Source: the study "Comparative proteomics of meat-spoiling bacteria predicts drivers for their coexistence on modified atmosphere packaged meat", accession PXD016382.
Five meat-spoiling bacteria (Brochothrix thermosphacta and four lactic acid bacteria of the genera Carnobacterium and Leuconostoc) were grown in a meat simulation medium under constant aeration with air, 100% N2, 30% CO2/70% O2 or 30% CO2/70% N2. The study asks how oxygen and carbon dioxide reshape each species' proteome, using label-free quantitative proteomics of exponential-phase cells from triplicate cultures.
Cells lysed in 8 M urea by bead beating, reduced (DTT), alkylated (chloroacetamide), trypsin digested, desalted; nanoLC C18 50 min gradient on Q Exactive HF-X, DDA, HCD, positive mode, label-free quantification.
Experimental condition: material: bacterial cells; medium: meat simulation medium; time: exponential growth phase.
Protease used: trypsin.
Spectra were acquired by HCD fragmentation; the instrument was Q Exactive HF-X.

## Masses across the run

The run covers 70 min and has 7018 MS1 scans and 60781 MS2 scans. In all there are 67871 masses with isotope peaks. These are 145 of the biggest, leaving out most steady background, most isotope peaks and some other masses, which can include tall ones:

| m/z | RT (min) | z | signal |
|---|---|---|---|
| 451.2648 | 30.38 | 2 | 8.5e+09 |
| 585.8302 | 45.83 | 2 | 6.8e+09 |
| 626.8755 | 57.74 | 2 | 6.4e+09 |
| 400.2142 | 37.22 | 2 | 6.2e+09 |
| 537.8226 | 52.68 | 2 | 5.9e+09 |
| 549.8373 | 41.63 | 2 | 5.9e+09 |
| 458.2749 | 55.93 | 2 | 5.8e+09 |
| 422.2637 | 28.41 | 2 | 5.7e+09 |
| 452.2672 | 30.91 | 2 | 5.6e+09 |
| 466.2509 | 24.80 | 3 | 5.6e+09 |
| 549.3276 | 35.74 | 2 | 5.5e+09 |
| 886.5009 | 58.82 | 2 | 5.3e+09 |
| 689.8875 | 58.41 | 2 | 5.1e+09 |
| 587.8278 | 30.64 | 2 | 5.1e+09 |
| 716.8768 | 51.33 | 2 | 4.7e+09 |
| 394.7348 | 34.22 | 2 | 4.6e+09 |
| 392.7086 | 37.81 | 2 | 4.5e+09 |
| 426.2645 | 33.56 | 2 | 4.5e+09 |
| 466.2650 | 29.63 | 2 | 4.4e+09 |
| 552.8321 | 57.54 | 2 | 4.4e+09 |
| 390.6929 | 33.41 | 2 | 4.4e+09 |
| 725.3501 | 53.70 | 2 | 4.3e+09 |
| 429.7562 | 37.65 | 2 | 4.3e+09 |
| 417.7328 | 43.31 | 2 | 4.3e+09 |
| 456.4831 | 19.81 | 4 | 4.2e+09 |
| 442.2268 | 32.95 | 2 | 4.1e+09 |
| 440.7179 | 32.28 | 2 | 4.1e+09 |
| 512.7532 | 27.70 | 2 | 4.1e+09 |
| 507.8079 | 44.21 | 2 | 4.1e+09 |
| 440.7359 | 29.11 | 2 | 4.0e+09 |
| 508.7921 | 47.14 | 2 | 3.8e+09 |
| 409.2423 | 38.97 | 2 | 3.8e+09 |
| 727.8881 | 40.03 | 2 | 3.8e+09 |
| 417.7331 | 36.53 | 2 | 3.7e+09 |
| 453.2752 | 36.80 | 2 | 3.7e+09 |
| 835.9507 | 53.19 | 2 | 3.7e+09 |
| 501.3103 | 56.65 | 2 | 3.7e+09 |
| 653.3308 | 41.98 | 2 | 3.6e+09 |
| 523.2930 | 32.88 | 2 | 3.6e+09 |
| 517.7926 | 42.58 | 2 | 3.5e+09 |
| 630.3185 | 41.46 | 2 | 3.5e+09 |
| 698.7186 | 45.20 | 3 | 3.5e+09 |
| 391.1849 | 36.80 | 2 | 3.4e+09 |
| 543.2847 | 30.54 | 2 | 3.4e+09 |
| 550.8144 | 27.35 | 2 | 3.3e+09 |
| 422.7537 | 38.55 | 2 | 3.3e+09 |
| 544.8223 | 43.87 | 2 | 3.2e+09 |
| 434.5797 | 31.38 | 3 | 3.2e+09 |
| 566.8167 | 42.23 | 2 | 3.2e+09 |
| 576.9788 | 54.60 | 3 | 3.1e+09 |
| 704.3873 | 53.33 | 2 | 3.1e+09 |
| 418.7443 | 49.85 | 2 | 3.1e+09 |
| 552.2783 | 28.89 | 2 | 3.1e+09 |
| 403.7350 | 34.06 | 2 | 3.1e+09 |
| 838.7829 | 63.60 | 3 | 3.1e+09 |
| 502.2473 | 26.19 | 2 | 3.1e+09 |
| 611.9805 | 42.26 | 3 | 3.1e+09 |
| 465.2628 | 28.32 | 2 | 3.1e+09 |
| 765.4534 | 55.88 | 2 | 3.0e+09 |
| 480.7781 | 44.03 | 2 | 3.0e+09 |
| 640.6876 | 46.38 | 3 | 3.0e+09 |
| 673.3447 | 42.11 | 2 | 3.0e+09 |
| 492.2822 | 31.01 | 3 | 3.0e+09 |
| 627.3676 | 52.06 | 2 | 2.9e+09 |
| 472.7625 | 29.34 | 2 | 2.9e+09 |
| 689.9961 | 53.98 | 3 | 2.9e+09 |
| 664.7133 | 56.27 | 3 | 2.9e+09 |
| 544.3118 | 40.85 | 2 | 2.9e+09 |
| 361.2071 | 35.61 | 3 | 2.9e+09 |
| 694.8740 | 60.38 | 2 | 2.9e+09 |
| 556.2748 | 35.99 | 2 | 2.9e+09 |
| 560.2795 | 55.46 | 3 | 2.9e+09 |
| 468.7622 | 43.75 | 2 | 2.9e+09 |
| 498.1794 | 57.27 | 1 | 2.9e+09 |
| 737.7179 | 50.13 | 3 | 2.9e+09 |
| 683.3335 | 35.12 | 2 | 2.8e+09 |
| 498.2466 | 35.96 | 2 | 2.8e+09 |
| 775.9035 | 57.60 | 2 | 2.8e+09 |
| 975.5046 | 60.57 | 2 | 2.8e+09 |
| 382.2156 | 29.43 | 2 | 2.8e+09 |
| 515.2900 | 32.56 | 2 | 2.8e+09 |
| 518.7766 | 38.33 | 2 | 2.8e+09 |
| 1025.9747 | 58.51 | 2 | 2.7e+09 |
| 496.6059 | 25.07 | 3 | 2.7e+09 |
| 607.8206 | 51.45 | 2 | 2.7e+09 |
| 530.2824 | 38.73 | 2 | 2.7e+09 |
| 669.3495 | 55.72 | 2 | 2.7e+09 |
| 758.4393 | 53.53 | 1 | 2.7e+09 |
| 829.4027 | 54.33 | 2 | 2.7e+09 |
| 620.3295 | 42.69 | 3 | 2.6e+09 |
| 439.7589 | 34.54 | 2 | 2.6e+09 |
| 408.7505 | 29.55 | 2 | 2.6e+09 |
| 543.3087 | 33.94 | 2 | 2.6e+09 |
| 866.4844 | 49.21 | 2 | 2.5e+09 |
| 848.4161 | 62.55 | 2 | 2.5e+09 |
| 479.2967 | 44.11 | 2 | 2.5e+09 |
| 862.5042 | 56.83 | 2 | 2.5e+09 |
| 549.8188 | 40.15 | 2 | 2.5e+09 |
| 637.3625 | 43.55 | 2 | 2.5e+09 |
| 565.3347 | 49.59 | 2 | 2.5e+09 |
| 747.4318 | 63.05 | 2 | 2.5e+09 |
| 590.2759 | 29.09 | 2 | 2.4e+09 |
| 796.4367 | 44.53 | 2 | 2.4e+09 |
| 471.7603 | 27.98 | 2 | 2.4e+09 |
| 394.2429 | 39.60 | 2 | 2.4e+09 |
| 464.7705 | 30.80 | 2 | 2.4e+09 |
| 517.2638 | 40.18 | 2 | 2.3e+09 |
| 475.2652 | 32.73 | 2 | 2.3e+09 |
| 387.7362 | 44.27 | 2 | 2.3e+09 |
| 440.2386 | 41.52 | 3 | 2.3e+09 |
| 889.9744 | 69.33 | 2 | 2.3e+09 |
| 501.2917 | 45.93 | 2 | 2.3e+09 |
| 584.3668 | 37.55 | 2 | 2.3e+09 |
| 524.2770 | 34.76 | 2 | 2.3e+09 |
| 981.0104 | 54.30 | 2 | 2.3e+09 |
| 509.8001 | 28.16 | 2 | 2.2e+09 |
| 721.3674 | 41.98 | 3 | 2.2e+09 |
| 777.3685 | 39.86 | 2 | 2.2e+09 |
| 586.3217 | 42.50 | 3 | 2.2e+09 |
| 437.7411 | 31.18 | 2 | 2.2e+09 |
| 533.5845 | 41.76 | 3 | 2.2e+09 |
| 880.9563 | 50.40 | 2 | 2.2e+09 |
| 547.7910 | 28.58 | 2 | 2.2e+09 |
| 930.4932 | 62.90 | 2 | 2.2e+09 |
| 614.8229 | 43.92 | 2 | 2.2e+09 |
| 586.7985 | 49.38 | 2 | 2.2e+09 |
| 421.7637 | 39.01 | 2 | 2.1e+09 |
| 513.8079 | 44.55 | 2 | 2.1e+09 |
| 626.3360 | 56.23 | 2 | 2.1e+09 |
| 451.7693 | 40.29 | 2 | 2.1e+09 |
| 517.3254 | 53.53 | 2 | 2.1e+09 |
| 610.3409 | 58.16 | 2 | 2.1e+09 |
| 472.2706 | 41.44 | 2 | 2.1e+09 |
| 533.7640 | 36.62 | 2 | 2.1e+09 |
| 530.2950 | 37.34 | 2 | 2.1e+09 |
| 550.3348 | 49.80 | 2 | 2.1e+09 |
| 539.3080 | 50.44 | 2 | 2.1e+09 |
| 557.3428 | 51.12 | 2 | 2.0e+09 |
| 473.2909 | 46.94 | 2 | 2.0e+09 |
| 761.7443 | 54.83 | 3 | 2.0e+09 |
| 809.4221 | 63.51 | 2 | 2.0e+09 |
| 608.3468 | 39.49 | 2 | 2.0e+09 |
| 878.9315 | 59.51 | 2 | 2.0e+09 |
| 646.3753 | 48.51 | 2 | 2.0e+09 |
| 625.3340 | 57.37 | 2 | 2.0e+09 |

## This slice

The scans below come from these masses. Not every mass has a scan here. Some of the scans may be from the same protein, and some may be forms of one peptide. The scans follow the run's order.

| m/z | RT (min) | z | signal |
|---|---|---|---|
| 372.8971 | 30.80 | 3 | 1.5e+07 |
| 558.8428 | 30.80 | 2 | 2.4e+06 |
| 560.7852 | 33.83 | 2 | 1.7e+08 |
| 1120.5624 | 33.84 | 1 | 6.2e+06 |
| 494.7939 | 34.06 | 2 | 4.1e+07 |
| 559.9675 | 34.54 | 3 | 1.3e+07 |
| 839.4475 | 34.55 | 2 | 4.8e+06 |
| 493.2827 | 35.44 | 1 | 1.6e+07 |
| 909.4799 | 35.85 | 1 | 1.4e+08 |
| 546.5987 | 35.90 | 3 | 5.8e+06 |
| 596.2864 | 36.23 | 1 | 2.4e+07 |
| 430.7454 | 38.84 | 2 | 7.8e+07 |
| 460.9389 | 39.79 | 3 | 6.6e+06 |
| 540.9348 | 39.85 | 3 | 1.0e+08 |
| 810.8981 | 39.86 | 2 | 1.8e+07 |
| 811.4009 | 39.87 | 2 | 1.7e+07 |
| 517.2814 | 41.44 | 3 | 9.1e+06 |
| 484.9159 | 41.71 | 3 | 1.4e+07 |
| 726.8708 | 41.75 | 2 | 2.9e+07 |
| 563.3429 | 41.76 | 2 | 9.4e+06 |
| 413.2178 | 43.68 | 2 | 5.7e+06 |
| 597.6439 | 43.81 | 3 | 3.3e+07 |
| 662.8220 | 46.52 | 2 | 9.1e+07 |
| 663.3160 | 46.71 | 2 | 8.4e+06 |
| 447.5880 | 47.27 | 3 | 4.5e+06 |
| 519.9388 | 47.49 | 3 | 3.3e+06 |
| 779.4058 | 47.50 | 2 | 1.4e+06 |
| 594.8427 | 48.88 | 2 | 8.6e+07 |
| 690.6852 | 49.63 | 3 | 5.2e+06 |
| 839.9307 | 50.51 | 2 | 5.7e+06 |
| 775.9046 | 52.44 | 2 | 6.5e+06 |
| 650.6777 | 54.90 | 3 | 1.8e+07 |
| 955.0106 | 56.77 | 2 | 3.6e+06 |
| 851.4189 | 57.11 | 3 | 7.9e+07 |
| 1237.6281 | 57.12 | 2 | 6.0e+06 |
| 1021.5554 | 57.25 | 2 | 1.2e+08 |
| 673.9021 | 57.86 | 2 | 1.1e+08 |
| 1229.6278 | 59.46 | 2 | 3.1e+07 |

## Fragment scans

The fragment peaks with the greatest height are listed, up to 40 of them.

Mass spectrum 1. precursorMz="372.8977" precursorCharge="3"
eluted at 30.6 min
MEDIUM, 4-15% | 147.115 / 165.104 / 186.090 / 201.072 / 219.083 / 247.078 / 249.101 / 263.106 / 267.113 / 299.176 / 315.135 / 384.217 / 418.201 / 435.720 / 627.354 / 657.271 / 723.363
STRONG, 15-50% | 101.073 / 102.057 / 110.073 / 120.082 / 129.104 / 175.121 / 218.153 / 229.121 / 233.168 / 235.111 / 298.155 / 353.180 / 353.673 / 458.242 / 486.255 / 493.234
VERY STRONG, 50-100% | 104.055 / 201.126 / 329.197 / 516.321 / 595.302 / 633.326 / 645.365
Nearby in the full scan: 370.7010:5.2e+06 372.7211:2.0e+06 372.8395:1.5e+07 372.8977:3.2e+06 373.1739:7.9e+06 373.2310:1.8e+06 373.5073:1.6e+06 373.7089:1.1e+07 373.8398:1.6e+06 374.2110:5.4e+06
Peptide matches:
- KTALDEALKK | low, 60%
- something else | low, 40%
Peak labels: 129.104 = y1-H2O, 147.115 = y1

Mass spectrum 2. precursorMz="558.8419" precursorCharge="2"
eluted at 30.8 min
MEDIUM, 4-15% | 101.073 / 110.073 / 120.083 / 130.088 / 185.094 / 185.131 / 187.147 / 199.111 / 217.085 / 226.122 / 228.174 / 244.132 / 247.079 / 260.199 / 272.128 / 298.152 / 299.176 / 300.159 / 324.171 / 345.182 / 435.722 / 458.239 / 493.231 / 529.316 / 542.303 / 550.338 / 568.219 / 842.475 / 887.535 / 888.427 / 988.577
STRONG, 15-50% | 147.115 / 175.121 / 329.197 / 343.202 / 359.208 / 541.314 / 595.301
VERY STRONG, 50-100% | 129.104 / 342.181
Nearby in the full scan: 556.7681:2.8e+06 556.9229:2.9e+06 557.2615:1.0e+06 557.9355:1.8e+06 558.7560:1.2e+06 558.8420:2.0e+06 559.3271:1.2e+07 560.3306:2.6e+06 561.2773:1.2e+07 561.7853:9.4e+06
Peptide matches:
- KTALDEALKK | high, 90%
Peak labels: 130.088 = y1-NH3, 147.115 = y1, 343.202 = y6-H2O++, 842.475 = b8, 887.535 = y8, 988.577 = y9

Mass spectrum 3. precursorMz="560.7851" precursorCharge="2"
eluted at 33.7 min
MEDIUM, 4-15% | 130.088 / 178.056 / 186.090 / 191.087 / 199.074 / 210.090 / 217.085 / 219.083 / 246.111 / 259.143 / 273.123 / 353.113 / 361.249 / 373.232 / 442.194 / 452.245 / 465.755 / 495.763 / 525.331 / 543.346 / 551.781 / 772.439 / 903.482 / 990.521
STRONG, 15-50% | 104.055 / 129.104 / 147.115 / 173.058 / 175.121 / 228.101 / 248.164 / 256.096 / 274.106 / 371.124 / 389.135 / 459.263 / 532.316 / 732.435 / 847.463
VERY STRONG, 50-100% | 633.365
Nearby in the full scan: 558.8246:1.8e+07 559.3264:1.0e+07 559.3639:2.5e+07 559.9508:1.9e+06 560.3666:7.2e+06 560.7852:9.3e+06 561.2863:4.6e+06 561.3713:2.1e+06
Peptide matches:
- DGTDVTGNLTK | very high, 99%
Peak labels: 129.104 = y1-H2O, 130.088 = y1-NH3, 147.115 = y1, 173.058 = b2, 199.074 = int. TD-H2O, 217.085 = int. TD, 246.111 = a3, 248.164 = y2, 256.096 = b3-H2O, 273.123 = int. TGN, 274.106 = b3, 361.249 = y3, 371.124 = b4-H2O, 389.135 = b4, 465.755 = y9-H2O++, 532.316 = y5, 551.781 = parent-H2O++, 633.365 = y6, 732.435 = y7, 847.463 = y8

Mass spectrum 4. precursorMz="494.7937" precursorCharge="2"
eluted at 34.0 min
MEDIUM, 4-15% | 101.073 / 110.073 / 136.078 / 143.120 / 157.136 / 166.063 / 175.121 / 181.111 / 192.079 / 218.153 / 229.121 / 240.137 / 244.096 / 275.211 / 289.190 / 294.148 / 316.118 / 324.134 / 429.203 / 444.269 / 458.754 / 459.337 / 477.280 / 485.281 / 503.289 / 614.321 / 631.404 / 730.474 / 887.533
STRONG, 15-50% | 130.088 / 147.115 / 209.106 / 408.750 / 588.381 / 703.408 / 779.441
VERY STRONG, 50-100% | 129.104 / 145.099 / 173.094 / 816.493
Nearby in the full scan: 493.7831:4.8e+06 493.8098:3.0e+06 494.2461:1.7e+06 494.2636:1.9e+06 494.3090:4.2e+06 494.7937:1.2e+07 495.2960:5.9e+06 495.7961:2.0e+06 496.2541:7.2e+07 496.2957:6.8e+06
Peptide matches:
- TALDEALKK | very high, 99%
Peak labels: 129.104 = y1-H2O, 130.088 = y1-NH3, 145.099 = a2, 147.115 = y1, 173.094 = b2, 229.121 = int. LD, 275.211 = y2, 316.118 = int. DEA, 408.750 = y7++, 429.203 = int. ALDE, 444.269 = y8++, 459.337 = y4, 588.381 = y5, 703.408 = y6, 816.493 = y7, 887.533 = y8

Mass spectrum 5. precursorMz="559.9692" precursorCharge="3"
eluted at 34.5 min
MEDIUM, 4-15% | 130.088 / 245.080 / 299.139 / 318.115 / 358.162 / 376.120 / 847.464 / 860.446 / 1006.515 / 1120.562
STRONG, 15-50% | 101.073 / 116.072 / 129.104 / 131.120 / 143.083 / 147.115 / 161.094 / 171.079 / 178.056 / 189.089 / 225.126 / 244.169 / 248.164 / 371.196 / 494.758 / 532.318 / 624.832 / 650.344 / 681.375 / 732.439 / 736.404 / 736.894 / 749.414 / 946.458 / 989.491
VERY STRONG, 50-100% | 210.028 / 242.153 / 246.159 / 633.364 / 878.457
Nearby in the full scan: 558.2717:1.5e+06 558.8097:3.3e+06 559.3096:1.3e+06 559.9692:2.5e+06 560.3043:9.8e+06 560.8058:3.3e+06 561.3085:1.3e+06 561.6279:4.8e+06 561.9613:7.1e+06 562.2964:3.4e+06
Compared with scan 3, this peptide measures about 557.33 Da heavier. Recurring here: that scan's y1, y2, y5, y6, y7 and y8. Shifted by that mass: that scan's b4 to 946.458 (b9 here).
Peptide matches:
- STQIKDGTDVTGNLTK | very high, 99%
Peak labels: 101.073 = imm(Q), 116.072 = y2-NH3++, 129.104 = y1-H2O, 130.088 = y1-NH3, 147.115 = y1, 161.094 = a2, 171.079 = b2-H2O, 189.089 = b2, 242.153 = int. QI, 248.164 = y2, 299.139 = b3-H2O, 494.758 = y10-NH3++, 532.318 = y5, 624.832 = y12++, 633.364 = y6, 681.375 = y13++, 732.439 = y7, 736.404 = y14-H2O++, 736.894 = y14-NH3++, 847.464 = y8, 946.458 = b9, 1120.562 = y11

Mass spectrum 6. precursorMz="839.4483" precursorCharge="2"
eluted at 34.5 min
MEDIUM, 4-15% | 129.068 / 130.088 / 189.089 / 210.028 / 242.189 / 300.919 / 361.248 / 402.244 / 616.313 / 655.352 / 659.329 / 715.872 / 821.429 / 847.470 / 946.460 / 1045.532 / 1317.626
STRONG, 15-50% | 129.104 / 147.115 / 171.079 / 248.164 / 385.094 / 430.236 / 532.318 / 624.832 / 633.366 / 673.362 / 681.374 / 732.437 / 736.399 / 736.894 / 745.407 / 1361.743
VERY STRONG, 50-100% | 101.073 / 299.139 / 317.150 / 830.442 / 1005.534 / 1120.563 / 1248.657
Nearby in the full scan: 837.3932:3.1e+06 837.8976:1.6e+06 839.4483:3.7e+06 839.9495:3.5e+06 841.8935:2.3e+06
The same neutral mass as scan 5, at another charge and at about the same time. Shared peaks include scan 5's y2, y5, y6, y7, y8, y11, y12++ and y13++.
Peptide matches:
- STQIKDGTDVTGNLTK | very high, 99%
Peak labels: 101.073 = imm(Q), 129.104 = y1-H2O, 130.088 = y1-NH3, 147.115 = y1, 171.079 = b2-H2O, 189.089 = b2, 242.189 = int. IK, 248.164 = y2, 299.139 = b3-H2O, 317.150 = b3, 361.248 = y3, 430.236 = b4, 532.318 = y5, 616.313 = y12-NH3++, 624.832 = y12++, 633.366 = y6, 655.352 = b6-H2O, 659.329 = b13++, 673.362 = b6, 681.374 = y13++, 715.872 = b14++, 732.437 = y7, 736.399 = y14-H2O++, 736.894 = y14-NH3++, 745.407 = y14++, 830.442 = parent-H2O++, 847.470 = y8, 946.460 = b9, 1005.534 = y10, 1045.532 = b10, 1120.563 = y11, 1248.657 = y12, 1361.743 = y13

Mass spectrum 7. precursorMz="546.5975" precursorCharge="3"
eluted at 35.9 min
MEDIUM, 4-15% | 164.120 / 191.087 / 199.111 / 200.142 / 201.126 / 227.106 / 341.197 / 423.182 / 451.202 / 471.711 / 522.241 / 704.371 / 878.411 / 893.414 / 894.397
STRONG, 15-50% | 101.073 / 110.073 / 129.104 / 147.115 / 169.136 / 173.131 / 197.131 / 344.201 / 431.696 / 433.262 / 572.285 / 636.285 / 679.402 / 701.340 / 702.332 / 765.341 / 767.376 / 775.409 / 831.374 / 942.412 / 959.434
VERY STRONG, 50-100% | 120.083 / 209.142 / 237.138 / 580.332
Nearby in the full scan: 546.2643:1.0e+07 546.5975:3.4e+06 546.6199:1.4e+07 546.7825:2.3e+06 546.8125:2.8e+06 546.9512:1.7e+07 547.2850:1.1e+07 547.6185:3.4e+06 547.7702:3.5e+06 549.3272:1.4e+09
Peptide matches:
- AKEFLDAPENAEM[Oxidation]R as its M+1 isotope | high, 90%
Peak labels: 120.083 = imm(F), 200.142 = b2, 423.182 = y7-NH3++, 431.696 = y7++, 451.202 = y3, 522.241 = y4, 572.285 = y5-CH4SO, 636.285 = y5, 704.371 = b6, 775.409 = b7

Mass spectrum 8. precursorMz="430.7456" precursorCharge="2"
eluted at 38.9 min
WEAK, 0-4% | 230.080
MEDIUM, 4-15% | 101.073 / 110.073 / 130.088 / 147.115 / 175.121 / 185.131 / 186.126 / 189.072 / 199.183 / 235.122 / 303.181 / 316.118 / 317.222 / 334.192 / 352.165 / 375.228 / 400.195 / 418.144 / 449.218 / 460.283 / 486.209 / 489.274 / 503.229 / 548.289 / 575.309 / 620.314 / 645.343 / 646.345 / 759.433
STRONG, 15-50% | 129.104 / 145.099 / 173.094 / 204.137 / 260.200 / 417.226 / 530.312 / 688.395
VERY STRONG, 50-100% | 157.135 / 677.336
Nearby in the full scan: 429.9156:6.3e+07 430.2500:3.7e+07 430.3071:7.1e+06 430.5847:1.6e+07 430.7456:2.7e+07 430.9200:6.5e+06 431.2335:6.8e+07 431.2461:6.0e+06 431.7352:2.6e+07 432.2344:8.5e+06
Relative to scan 4, this peptide measures about 128.10 Da lighter. Shared peaks include that scan's b2 and y1. Moved by the same mass: that scan's y5 to 460.283 (y4 here), y6 to 575.309 (y5 here), y7 to 688.395 (y6 here), y8 to 759.433 (y7 here).
Peptide matches:
- TALDEALK | very high, 99%
Peak labels: 129.104 = y1-H2O, 130.088 = y1-NH3, 145.099 = a2, 147.115 = y1, 173.094 = b2, 260.200 = y2, 316.118 = int. DEA, 460.283 = y4, 575.309 = y5, 688.395 = y6, 759.433 = y7
Probably co-isolated: AIGMNDLK [z=2] - 185.131 = b2, 375.228 = y3, 489.274 = y4, 620.314 = y5, 677.336 = y6

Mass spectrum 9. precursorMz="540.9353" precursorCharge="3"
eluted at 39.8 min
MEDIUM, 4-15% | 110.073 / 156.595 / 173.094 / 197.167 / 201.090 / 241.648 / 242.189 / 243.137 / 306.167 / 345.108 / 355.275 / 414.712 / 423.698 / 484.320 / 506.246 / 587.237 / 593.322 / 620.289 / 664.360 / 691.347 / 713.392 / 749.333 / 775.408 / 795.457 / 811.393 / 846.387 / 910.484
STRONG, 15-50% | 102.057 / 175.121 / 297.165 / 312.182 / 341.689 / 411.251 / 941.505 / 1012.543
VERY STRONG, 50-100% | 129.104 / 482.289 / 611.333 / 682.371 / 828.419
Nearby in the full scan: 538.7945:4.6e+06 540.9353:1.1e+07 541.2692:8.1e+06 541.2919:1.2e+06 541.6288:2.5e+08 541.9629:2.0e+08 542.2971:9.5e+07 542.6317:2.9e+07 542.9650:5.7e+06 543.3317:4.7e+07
Peptide matches:
- AKEFLDAPENAEMR | high, 90%
Peak labels: 102.057 = imm(E), 175.121 = y1, 306.167 = y2, 423.698 = y7++, 506.246 = y4, 620.289 = y5, 749.333 = y6, 775.408 = b7, 846.387 = y7
Probably co-isolated: KLLENDDLAEAVHR [z=3] - 242.189 = b2, 312.182 = y2, 355.275 = b3, 411.251 = y3, 482.289 = y4, 484.320 = b4, 611.333 = y5, 682.371 = y6, 713.392 = b6, 795.457 = y7, 828.419 = b7, 910.484 = y8, 941.505 = b8, 1012.543 = b9

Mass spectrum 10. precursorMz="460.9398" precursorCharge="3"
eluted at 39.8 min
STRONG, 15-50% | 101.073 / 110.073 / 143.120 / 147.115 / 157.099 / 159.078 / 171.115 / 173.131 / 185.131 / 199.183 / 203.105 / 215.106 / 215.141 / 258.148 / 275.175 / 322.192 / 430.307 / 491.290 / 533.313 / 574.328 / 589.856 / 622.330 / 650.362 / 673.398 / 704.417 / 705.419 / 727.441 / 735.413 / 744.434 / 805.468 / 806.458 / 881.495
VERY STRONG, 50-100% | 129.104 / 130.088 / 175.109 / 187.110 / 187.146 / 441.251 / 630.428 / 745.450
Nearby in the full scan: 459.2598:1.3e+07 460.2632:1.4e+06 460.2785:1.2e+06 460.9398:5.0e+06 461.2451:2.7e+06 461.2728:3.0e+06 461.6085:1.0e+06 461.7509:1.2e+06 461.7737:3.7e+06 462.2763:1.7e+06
Peptide matches:
- TTIALHAVAEVQK | very high, 99%
Peak labels: 101.073 = imm(Q), 110.073 = imm(H), 129.104 = y1-H2O, 130.088 = y1-NH3, 143.120 = int. AV-CO, 147.115 = y1, 171.115 = int. AV, 175.109 = a2, 185.131 = int. IA, 187.146 = int. TI-CO, 203.105 = b2, 215.141 = int. TI, 258.148 = y2-NH3, 275.175 = y2, 322.192 = int. ALH, 441.251 = y8++, 533.313 = y10++, 574.328 = y5, 589.856 = y11++, 673.398 = y6, 744.434 = y7, 881.495 = y8

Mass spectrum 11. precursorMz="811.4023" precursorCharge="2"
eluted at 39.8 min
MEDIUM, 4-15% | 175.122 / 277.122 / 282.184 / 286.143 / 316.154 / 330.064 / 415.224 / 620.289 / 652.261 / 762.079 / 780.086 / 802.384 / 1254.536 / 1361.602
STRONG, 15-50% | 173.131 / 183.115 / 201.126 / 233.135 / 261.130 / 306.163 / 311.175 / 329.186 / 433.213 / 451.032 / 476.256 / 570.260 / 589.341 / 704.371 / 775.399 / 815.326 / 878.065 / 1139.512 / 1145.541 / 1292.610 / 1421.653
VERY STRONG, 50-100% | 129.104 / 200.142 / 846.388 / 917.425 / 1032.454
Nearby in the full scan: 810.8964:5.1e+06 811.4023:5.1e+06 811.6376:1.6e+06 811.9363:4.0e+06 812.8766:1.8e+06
Peptide matches:
- AKEFLDAPENAEMR as its M+1 isotope | very high, 99%
Peak labels: 175.122 = y1, 183.115 = b2-NH3, 200.142 = b2, 277.122 = int. EF, 306.163 = y2, 311.175 = b3-H2O, 329.186 = b3, 476.256 = b4, 589.341 = b5, 620.289 = y5, 704.371 = b6, 802.384 = parent-NH3++, 846.388 = y7, 917.425 = y8, 1032.454 = y9, 1145.541 = y10, 1292.610 = y11, 1421.653 = y12

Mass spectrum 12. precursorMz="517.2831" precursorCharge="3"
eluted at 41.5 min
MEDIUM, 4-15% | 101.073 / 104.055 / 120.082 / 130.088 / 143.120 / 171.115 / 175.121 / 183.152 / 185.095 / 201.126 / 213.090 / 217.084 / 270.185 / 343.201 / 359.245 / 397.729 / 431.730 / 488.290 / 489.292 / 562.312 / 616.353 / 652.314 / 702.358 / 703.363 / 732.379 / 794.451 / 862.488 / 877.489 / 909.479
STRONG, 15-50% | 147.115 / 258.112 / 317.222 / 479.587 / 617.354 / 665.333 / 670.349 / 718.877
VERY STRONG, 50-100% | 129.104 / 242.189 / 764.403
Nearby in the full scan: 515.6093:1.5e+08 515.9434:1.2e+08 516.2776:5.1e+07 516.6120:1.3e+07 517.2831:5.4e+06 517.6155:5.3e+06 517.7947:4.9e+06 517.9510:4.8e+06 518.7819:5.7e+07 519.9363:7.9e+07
Peptide matches:
- IPSETLDGDKVTFK | low, 45%
- LPSETLDGDKVTFK | low, 45%
Mass alone cannot separate the I and L versions.
Peak labels under the best match: 120.082 = imm(F), 129.104 = y1-H2O, 130.088 = y1-NH3, 147.115 = y1, 183.152 = a2, 270.185 = a3, 343.201 = int. DKV, 397.729 = y7++, 479.587 = y13+++, 562.312 = y10++, 670.349 = y12++, 718.877 = y13++, 794.451 = y7, 909.479 = y8

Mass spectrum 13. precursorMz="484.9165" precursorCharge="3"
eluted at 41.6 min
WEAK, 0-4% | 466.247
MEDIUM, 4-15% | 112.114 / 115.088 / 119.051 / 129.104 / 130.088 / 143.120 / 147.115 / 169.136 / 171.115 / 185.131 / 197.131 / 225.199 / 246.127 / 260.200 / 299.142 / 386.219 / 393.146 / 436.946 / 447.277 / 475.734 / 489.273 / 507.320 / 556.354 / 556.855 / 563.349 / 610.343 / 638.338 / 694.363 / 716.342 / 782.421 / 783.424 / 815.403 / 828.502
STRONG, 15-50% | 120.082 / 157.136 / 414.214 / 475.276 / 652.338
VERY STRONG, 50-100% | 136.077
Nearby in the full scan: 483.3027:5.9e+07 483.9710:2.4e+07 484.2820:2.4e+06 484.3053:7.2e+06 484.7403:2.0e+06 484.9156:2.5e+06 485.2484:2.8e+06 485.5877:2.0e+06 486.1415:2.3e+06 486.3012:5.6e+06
Peptide matches:
- KAGAFYYYNDIK | very high, 99%
Peak labels: 120.082 = imm(F), 129.104 = y1-H2O, 130.088 = y1-NH3, 136.077 = imm(Y), 147.115 = y1, 260.200 = y2, 393.146 = int. YND, 447.277 = a5, 475.276 = b5, 489.273 = y4, 610.343 = a6, 638.338 = b6, 652.338 = y5, 815.403 = y6

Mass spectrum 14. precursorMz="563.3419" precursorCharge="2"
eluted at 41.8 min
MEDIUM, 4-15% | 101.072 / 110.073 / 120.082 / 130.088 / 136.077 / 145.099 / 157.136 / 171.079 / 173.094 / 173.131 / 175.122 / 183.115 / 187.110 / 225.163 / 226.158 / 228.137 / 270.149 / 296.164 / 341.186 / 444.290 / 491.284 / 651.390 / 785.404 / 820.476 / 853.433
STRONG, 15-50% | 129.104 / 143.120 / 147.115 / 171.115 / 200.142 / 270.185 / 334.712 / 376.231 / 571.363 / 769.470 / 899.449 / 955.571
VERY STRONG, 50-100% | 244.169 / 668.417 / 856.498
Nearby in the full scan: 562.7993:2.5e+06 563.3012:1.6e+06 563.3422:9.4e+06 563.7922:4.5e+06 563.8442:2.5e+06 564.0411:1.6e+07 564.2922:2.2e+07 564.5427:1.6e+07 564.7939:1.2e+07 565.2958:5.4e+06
Peptide matches:
- GIVSTPPVVTR | very high, 99%
Peak labels: 143.120 = a2, 171.115 = b2, 175.122 = y1, 187.110 = int. VS, 270.185 = b3, 296.164 = int. TPP, 334.712 = y6++, 376.231 = y7-H2O++, 571.363 = y5, 651.390 = y6-NH3, 668.417 = y6, 769.470 = y7, 856.498 = y8, 955.571 = y9

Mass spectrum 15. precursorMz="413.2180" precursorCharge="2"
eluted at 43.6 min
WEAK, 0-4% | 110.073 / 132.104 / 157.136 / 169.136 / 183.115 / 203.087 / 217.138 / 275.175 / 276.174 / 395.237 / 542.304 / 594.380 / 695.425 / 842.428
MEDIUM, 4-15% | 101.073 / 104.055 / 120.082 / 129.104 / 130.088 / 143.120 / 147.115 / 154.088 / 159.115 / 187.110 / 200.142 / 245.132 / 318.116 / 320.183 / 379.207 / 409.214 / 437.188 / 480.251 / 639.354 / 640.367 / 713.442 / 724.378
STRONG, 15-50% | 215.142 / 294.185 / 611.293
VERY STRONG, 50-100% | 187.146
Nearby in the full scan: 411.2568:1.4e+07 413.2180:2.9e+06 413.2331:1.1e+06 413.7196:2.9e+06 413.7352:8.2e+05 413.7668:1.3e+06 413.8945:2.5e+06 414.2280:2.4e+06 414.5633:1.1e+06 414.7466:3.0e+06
Peptide matches:
- TLMADFK | very high, 99%
Peak labels: 104.055 = imm(M), 120.082 = imm(F), 129.104 = y1-H2O, 130.088 = y1-NH3, 147.115 = y1, 187.146 = a2, 203.087 = int. MA, 215.142 = b2, 276.174 = y2-H2O, 294.185 = y2, 318.116 = int. MAD, 409.214 = y3, 480.251 = y4, 611.293 = y5, 724.378 = y6

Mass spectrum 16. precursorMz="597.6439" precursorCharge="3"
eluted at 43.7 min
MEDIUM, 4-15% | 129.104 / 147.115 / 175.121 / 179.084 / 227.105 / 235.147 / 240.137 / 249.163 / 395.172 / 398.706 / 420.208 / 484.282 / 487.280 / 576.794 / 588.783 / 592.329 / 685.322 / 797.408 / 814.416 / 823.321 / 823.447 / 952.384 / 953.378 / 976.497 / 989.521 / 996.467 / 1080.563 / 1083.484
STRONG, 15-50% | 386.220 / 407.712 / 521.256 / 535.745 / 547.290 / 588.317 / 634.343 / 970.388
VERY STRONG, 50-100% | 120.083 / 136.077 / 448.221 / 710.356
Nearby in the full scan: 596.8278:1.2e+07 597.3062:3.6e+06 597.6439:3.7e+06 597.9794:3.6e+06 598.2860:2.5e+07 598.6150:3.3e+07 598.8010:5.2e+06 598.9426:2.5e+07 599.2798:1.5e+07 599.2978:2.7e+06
Peptide matches:
- EKIGVMFGNPETTPGGR as its M+1 isotope | high, 85%
- something else | very low, 15%
Peak labels: 120.083 = imm(F), 175.121 = y1, 240.137 = b2-H2O, 386.220 = y4, 398.706 = y8-H2O++, 407.712 = y8++, 588.317 = y6, 814.416 = y8, 976.497 = b9

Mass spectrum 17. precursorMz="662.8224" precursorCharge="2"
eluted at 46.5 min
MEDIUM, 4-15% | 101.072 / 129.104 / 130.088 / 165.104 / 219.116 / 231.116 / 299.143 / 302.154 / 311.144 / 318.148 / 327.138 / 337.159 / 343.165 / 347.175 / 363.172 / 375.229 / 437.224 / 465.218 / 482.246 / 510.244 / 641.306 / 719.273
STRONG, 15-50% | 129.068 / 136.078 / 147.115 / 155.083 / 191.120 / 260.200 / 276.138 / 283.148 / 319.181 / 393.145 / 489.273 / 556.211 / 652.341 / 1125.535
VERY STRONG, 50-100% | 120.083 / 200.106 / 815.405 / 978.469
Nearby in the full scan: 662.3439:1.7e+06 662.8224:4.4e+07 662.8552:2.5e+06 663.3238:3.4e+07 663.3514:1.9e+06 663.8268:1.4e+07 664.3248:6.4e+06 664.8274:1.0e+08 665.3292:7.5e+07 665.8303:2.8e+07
Compared with scan 13, this peptide measures about 128.10 Da lighter. Recurring here: that scan's y1, y2, y4, y5 and y6. Moved by the same mass: that scan's b5 to 347.175 (b4 here), b6 to 510.244 (b5 here).
Peptide matches:
- AGAFYYYNDIK | very high, 99%
Peak labels: 101.072 = a2, 120.083 = imm(F), 129.068 = b2, 129.104 = y1-H2O, 130.088 = y1-NH3, 136.078 = imm(Y), 147.115 = y1, 191.120 = int. AF-CO, 200.106 = b3, 219.116 = int. AF, 260.200 = y2, 276.138 = int. GAF, 283.148 = int. FY-CO, 299.143 = int. YY-CO, 311.144 = int. FY, 319.181 = a4, 327.138 = int. YY, 343.165 = int. NDI, 347.175 = b4, 375.229 = y3, 393.145 = int. YND, 482.246 = a5, 489.273 = y4, 510.244 = b5, 556.211 = int. YYND, 652.341 = y5, 815.405 = y6, 978.469 = y7, 1125.535 = y8

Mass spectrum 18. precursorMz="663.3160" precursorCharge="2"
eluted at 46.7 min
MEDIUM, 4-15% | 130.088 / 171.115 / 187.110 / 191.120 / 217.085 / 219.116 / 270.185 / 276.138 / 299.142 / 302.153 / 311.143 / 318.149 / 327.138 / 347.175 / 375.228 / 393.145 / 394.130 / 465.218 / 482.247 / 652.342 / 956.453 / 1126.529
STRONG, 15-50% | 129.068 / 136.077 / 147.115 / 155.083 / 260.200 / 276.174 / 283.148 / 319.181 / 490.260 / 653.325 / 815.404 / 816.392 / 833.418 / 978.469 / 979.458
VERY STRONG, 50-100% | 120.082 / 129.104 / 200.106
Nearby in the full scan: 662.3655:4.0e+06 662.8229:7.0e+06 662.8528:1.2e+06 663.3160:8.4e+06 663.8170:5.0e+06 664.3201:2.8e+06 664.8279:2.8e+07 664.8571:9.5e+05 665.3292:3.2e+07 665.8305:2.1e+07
Relative to scan 17, the neutral mass is about 0.99 Da heavier. Shared peaks include that scan's b2, b3, b4, y1, y2 and y3. Shifted by that mass: that scan's y4 to 490.260, y5 to 653.325, y6 to 816.392, y7 to 979.458, y8 to 1126.529.
Peptide matches:
- AGAFYYYN[Deamidated]DIK | very high, 99%
Peak labels: 120.082 = imm(F), 129.068 = b2, 129.104 = y1-H2O, 130.088 = y1-NH3, 136.077 = imm(Y), 147.115 = y1, 191.120 = int. AF-CO, 200.106 = b3, 219.116 = int. AF, 260.200 = y2, 276.138 = int. GAF, 283.148 = int. FY-CO, 299.142 = int. YY-CO, 311.143 = int. FY, 319.181 = a4, 327.138 = int. YY, 347.175 = b4, 375.228 = y3, 394.130 = int. YN[Deamidated]D, 490.260 = y4, 653.325 = y5, 816.392 = y6, 979.458 = y7, 1126.529 = y8

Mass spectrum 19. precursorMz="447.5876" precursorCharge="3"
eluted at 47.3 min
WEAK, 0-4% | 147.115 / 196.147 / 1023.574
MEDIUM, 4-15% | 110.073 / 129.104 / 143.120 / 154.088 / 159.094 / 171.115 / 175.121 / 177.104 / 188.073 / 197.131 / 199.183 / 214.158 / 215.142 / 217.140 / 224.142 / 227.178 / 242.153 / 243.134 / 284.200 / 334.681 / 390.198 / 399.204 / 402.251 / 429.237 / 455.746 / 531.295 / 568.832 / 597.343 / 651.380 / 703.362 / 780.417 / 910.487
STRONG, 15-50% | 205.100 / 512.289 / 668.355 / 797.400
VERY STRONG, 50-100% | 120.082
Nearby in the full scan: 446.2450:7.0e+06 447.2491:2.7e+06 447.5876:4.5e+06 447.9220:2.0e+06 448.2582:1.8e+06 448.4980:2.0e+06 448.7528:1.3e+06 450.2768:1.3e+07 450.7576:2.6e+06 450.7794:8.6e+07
Peptide matches:
- FGLLIEHENIR | very high, 99%
Peak labels: 110.073 = imm(H), 120.082 = imm(F), 143.120 = int. GL-CO, 171.115 = int. GL, 175.121 = y1, 177.104 = a2, 199.183 = int. LL-CO, 205.100 = b2, 227.178 = int. LL, 284.200 = int. GLL, 334.681 = y5++, 390.198 = y6-H2O++, 399.204 = y6++, 402.251 = y3, 455.746 = y7++, 512.289 = y8++, 531.295 = y4, 568.832 = y9++, 597.343 = y10++, 668.355 = y5, 797.400 = y6, 910.487 = y7, 1023.574 = y8

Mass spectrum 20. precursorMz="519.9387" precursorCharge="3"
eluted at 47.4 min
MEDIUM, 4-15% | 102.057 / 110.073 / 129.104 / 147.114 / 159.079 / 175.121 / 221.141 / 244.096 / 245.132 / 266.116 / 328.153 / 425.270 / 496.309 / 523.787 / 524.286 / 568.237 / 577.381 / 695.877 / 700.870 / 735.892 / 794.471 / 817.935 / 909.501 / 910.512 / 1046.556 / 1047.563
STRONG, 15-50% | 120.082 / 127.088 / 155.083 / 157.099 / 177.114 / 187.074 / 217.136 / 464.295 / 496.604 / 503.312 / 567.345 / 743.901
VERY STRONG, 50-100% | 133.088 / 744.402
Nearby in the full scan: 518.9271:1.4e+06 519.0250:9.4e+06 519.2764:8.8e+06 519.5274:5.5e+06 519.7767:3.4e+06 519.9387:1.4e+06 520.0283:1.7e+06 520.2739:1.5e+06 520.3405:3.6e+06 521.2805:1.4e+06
Peptide matches:
- MGHNQLDNAIAFVK | high, 90%
Peak labels: 110.073 = imm(H), 120.082 = imm(F), 129.104 = y1-H2O, 147.114 = y1, 464.295 = y4, 568.237 = b5, 577.381 = y5

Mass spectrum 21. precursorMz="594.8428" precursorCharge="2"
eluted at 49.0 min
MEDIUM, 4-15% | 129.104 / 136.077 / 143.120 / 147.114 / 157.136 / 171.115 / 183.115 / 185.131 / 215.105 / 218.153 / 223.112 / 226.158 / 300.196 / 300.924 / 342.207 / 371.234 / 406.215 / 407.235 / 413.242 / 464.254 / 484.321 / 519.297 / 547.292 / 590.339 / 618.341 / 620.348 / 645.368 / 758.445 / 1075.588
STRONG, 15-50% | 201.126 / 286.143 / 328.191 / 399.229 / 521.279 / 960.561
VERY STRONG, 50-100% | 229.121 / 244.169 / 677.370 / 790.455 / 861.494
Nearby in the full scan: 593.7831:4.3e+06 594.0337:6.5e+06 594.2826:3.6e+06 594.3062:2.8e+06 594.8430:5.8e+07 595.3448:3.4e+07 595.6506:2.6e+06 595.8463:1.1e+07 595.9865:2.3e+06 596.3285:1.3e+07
Peptide matches:
- LDVALGVGGYPK | very high, 99%
Peak labels: 129.104 = y1-H2O, 136.077 = imm(Y), 143.120 = int. VA-CO, 147.114 = y1, 157.136 = int. AL-CO, 171.115 = int. VA, 185.131 = int. AL, 201.126 = a2, 215.105 = int. DV, 226.158 = y2-H2O, 229.121 = b2, 244.169 = y2, 286.143 = int. DVA, 300.196 = a3, 328.191 = b3, 371.234 = a4, 399.229 = b4, 407.235 = y3, 464.254 = y4, 521.279 = y5, 620.348 = y6, 677.370 = y7, 790.455 = y8, 861.494 = y9, 960.561 = y10, 1075.588 = y11

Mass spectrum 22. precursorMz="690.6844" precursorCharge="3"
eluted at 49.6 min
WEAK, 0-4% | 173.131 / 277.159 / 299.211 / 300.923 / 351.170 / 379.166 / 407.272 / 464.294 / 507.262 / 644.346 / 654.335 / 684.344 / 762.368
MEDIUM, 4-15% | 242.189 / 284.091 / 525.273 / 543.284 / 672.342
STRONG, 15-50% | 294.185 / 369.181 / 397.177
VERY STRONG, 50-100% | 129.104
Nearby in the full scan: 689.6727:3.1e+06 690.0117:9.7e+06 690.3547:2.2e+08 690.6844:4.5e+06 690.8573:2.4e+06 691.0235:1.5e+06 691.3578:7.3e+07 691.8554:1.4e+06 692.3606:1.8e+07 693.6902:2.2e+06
Peptide matches: not identified

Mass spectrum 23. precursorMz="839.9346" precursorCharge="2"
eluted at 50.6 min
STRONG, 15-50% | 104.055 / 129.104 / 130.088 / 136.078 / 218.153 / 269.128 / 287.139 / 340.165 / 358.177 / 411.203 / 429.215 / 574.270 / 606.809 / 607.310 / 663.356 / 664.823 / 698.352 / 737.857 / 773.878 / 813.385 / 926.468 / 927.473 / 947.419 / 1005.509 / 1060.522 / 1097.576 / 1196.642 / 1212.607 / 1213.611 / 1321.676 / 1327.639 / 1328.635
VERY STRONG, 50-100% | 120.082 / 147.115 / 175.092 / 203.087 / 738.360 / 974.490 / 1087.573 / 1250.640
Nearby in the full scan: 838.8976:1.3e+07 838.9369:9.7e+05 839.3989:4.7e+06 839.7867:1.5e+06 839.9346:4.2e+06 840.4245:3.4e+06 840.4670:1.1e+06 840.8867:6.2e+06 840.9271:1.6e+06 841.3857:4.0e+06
Peptide matches:
- AGGTAAYIDAENALDVK | high, 90%
Peak labels: 129.104 = y1-H2O, 130.088 = y1-NH3, 136.078 = imm(Y), 147.115 = y1, 269.128 = b4-H2O, 287.139 = b4, 340.165 = b5-H2O, 358.177 = b5, 411.203 = b6-H2O, 429.215 = b6, 574.270 = b7-H2O, 974.490 = y9, 1087.573 = y10, 1250.640 = y11, 1321.676 = y12

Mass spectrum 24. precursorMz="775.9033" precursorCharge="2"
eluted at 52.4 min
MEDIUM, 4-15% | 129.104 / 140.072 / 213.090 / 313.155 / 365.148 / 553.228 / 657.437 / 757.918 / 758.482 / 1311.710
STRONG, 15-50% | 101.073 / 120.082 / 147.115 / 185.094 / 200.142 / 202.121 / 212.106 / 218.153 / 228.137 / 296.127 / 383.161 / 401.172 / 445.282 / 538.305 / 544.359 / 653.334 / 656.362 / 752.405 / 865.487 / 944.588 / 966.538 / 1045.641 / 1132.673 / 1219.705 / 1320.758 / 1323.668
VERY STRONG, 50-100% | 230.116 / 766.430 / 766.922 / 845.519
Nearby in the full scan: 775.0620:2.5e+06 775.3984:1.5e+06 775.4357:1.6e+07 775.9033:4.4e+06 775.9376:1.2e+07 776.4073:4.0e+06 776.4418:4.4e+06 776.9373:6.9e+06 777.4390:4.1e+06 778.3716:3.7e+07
Peptide matches:
- QVDNQTLVDYLSR | very high, 99%
Peak labels: 101.073 = a1, 200.142 = a2, 228.137 = b2, 538.305 = y4, 653.334 = y5, 752.405 = y6, 865.487 = y7, 966.538 = y8, 1323.668 = y11
Probably co-isolated: QTTSSTVSTLVNLAK [z=2] - 147.115 = y1, 218.153 = y2, 230.116 = b2, 445.282 = y4, 657.437 = y6, 758.482 = y7, 845.519 = y8, 944.588 = y9, 1045.641 = y10, 1132.673 = y11, 1219.705 = y12, 1320.758 = y13

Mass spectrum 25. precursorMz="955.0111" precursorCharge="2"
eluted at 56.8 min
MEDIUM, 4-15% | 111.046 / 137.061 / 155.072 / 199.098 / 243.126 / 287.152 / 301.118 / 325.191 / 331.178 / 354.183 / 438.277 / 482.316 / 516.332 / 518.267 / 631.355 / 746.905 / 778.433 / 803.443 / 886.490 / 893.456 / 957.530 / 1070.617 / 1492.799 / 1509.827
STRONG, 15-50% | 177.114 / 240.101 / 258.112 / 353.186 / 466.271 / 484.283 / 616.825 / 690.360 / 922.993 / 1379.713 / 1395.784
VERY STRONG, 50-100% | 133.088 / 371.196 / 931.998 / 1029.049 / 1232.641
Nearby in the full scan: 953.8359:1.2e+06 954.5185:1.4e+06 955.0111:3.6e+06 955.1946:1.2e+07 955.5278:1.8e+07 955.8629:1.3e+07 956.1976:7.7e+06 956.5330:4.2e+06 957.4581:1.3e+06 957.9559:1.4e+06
Peptide matches:
- ENGVNPDILAMTATPIPR | high, 90%
Peak labels: 301.118 = b3, 482.316 = y4, 746.905 = y14-NH3++, 886.490 = y8, 957.530 = y9, 1070.617 = y10, 1395.784 = y13, 1492.799 = y14-NH3, 1509.827 = y14

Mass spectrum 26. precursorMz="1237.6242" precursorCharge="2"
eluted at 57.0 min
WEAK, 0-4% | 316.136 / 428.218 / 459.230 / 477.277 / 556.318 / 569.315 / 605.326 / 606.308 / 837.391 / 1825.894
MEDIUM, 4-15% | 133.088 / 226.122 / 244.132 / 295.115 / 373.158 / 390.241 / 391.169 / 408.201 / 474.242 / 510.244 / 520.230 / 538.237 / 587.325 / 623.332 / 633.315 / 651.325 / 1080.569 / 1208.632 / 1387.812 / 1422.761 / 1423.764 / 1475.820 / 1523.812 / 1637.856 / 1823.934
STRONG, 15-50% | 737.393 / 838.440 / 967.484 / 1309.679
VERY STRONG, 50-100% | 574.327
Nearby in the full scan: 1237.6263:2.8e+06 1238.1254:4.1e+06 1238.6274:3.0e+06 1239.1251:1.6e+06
Peptide matches:
- GSVM[Oxidation]FLGENTLTQIETYPSGSVK | very high, 99%
Peak labels: 226.122 = b3-H2O, 244.132 = b3, 295.115 = int. M[Oxidation]F, 373.158 = b4-H2O, 390.241 = y4, 391.169 = b4, 408.201 = int. M[Oxidation]FL, 428.218 = int. PSGSV, 474.242 = b5-CH4SO, 477.277 = y5, 510.244 = a5, 520.230 = b5-H2O, 538.237 = b5, 556.318 = y6-H2O, 574.327 = y6, 587.325 = b6-CH4SO, 623.332 = a6, 633.315 = b6-H2O, 651.325 = b6, 737.393 = y7, 837.391 = b8, 838.440 = y8, 967.484 = y9, 1080.569 = y10, 1208.632 = y11, 1309.679 = y12, 1422.761 = y13, 1423.764 = y13 M+1, 1523.812 = y14, 1637.856 = y15, 1823.934 = y17

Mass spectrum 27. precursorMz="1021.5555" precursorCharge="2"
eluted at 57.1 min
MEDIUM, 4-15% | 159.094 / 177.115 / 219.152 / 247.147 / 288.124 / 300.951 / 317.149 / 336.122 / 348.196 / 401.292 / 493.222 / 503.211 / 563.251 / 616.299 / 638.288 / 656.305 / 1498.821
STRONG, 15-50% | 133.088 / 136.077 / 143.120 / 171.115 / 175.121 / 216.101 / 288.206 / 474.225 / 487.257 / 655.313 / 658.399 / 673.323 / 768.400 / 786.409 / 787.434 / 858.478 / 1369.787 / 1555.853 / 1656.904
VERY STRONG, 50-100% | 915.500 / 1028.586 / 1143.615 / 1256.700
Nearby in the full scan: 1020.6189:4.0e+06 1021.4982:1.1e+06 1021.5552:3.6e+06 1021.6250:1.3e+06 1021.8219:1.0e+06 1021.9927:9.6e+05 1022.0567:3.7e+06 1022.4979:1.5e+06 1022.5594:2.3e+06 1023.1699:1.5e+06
Peptide matches:
- GISQTGEILDLGAEQEIIR | very high, 99%
Peak labels: 143.120 = a2, 171.115 = b2, 175.121 = y1, 216.101 = int. SQ, 288.124 = int. TGE, 288.206 = y2, 317.149 = int. SQT, 401.292 = y3, 487.257 = b5, 655.313 = b7-H2O, 658.399 = y5, 673.323 = b7, 768.400 = b8-H2O, 786.409 = b8, 787.434 = y6, 858.478 = y7, 915.500 = y8, 1028.586 = y9, 1143.615 = y10, 1256.700 = y11, 1369.787 = y12, 1498.821 = y13, 1555.853 = y14, 1656.904 = y15

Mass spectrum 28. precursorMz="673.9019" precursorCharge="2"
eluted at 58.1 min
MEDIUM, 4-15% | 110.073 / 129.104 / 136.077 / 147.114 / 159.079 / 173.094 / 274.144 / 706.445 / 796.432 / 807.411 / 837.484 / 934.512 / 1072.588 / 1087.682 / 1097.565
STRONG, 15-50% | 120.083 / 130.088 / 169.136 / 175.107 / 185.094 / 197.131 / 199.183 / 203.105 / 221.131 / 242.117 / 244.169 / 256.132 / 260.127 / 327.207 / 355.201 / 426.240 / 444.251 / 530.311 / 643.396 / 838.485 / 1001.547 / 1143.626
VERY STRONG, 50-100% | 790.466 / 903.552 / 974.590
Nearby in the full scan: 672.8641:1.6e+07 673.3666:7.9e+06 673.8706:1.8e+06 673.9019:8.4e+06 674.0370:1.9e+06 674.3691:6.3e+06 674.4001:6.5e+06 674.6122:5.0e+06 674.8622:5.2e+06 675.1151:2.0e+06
Peptide matches:
- TGTIAIFINQIR | very high, 99%
Peak labels: 120.083 = imm(F), 159.079 = b2, 242.117 = b3-H2O, 260.127 = b3, 355.201 = b4-H2O, 426.240 = b5-H2O, 444.251 = b5, 530.311 = y4, 643.396 = y5, 790.466 = y6, 903.552 = y7, 974.590 = y8, 1087.682 = y9

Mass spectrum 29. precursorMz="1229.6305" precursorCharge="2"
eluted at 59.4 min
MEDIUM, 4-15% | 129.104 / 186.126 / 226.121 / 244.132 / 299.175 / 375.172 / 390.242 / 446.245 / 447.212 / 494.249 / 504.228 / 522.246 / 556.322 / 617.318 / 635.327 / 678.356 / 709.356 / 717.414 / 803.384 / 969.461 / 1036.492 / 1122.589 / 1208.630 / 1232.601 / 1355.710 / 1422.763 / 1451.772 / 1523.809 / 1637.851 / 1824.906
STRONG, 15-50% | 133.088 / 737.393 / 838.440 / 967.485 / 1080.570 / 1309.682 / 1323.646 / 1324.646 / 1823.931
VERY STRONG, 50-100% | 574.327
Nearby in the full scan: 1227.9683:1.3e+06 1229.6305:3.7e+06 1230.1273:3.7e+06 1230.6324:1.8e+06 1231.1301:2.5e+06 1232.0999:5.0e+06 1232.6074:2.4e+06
Relative to scan 26, this peptide measures about 15.99 Da lighter. The peaks in common include scan 26's y9, y10, y11, y12, y13, y14, y15 and y17. Shifted by that mass: that scan's b4 to 375.172, b5 to 522.246, b6 to 635.327.
Peptide matches:
- GSVMFLGENTLTQIETYPSGSVK | very high, 99%
Peak labels: 129.104 = y1-H2O, 226.121 = b3-H2O, 244.132 = b3, 375.172 = b4, 390.242 = y4, 494.249 = a5, 504.228 = b5-H2O, 522.246 = b5, 556.322 = y6-H2O, 574.327 = y6, 617.318 = b6-H2O, 635.327 = b6, 737.393 = y7, 803.384 = b8-H2O, 838.440 = y8, 967.485 = y9, 1036.492 = b10, 1080.570 = y10, 1208.630 = y11, 1232.601 = b12-H2O, 1309.682 = y12, 1422.763 = y13, 1523.809 = y14, 1637.851 = y15, 1823.931 = y17

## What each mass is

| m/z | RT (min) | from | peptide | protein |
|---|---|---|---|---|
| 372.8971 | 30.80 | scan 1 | KTALDEALKK (uncertain) | recA, if the peptide is right |
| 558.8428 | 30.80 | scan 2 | KTALDEALKK | recA |
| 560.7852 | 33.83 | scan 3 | DGTDVTGNLTK | recA |
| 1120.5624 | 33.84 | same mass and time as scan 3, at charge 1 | DGTDVTGNLTK | recA |
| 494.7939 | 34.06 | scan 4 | TALDEALKK | recA |
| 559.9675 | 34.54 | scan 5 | STQIKDGTDVTGNLTK | recA |
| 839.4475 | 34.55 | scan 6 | STQIKDGTDVTGNLTK | recA |
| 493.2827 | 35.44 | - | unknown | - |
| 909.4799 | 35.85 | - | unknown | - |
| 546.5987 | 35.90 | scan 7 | AKEFLDAPENAEM[Oxidation]R as its M+1 isotope | recA |
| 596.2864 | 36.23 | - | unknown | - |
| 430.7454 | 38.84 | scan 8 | TALDEALK | recA |
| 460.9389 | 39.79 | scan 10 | TTIALHAVAEVQK | recA |
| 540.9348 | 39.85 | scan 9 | AKEFLDAPENAEMR | recA |
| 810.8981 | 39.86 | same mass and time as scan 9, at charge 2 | AKEFLDAPENAEMR | recA |
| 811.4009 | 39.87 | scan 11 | AKEFLDAPENAEMR as its M+1 isotope | recA |
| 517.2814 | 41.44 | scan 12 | IPSETLDGDKVTFK (I or L uncertain) | recG |
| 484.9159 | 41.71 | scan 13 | KAGAFYYYNDIK | recA |
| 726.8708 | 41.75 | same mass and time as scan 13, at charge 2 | KAGAFYYYNDIK | recA |
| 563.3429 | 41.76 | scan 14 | GIVSTPPVVTR | recG |
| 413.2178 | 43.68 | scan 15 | TLMADFK | recG |
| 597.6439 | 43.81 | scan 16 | EKIGVMFGNPETTPGGR as its M+1 isotope | recA |
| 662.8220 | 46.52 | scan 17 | AGAFYYYNDIK | recA |
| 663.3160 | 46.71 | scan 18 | AGAFYYYN[Deamidated]DIK | recA |
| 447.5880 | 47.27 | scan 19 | FGLLIEHENIR | recG |
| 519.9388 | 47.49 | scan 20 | MGHNQLDNAIAFVK | recG |
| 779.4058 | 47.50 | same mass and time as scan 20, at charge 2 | MGHNQLDNAIAFVK | recG |
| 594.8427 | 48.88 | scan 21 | LDVALGVGGYPK | recA |
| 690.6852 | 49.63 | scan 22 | unknown | - |
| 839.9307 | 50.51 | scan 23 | AGGTAAYIDAENALDVK | recA |
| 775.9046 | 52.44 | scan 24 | QVDNQTLVDYLSR | recG |
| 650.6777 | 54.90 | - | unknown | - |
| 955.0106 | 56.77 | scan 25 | ENGVNPDILAMTATPIPR | recG |
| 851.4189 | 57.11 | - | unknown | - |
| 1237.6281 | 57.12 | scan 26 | GSVM[Oxidation]FLGENTLTQIETYPSGSVK | recA |
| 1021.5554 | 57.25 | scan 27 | GISQTGEILDLGAEQEIIR | recA |
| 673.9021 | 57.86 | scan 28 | TGTIAIFINQIR | recA |
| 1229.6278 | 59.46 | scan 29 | GSVMFLGENTLTQIETYPSGSVK | recA |

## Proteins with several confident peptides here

- Scans 2, 3, 4, 5, 6, 7, 8, 9, 10, 11, 13, 16, 17, 18, 21, 23, 26, 27, 28 and 29: 15 peptides of Protein RecA (recA, A0AB35FYW5). These scans cover residues 20-29, 37-71, 86-115, 198-226, 241-256, 280-310 and 318-331 of its 381 residues. Scan 1 may belong here too.
- Scans 12, 14, 15, 19, 20, 24 and 25: 7 peptides of ATP-dependent DNA helicase RecG (recG, A0ABS7V3D6). These scans cover residues 48-72, 81-91, 396-413, 443-456, 513-519 and 655-667 of its 676 residues.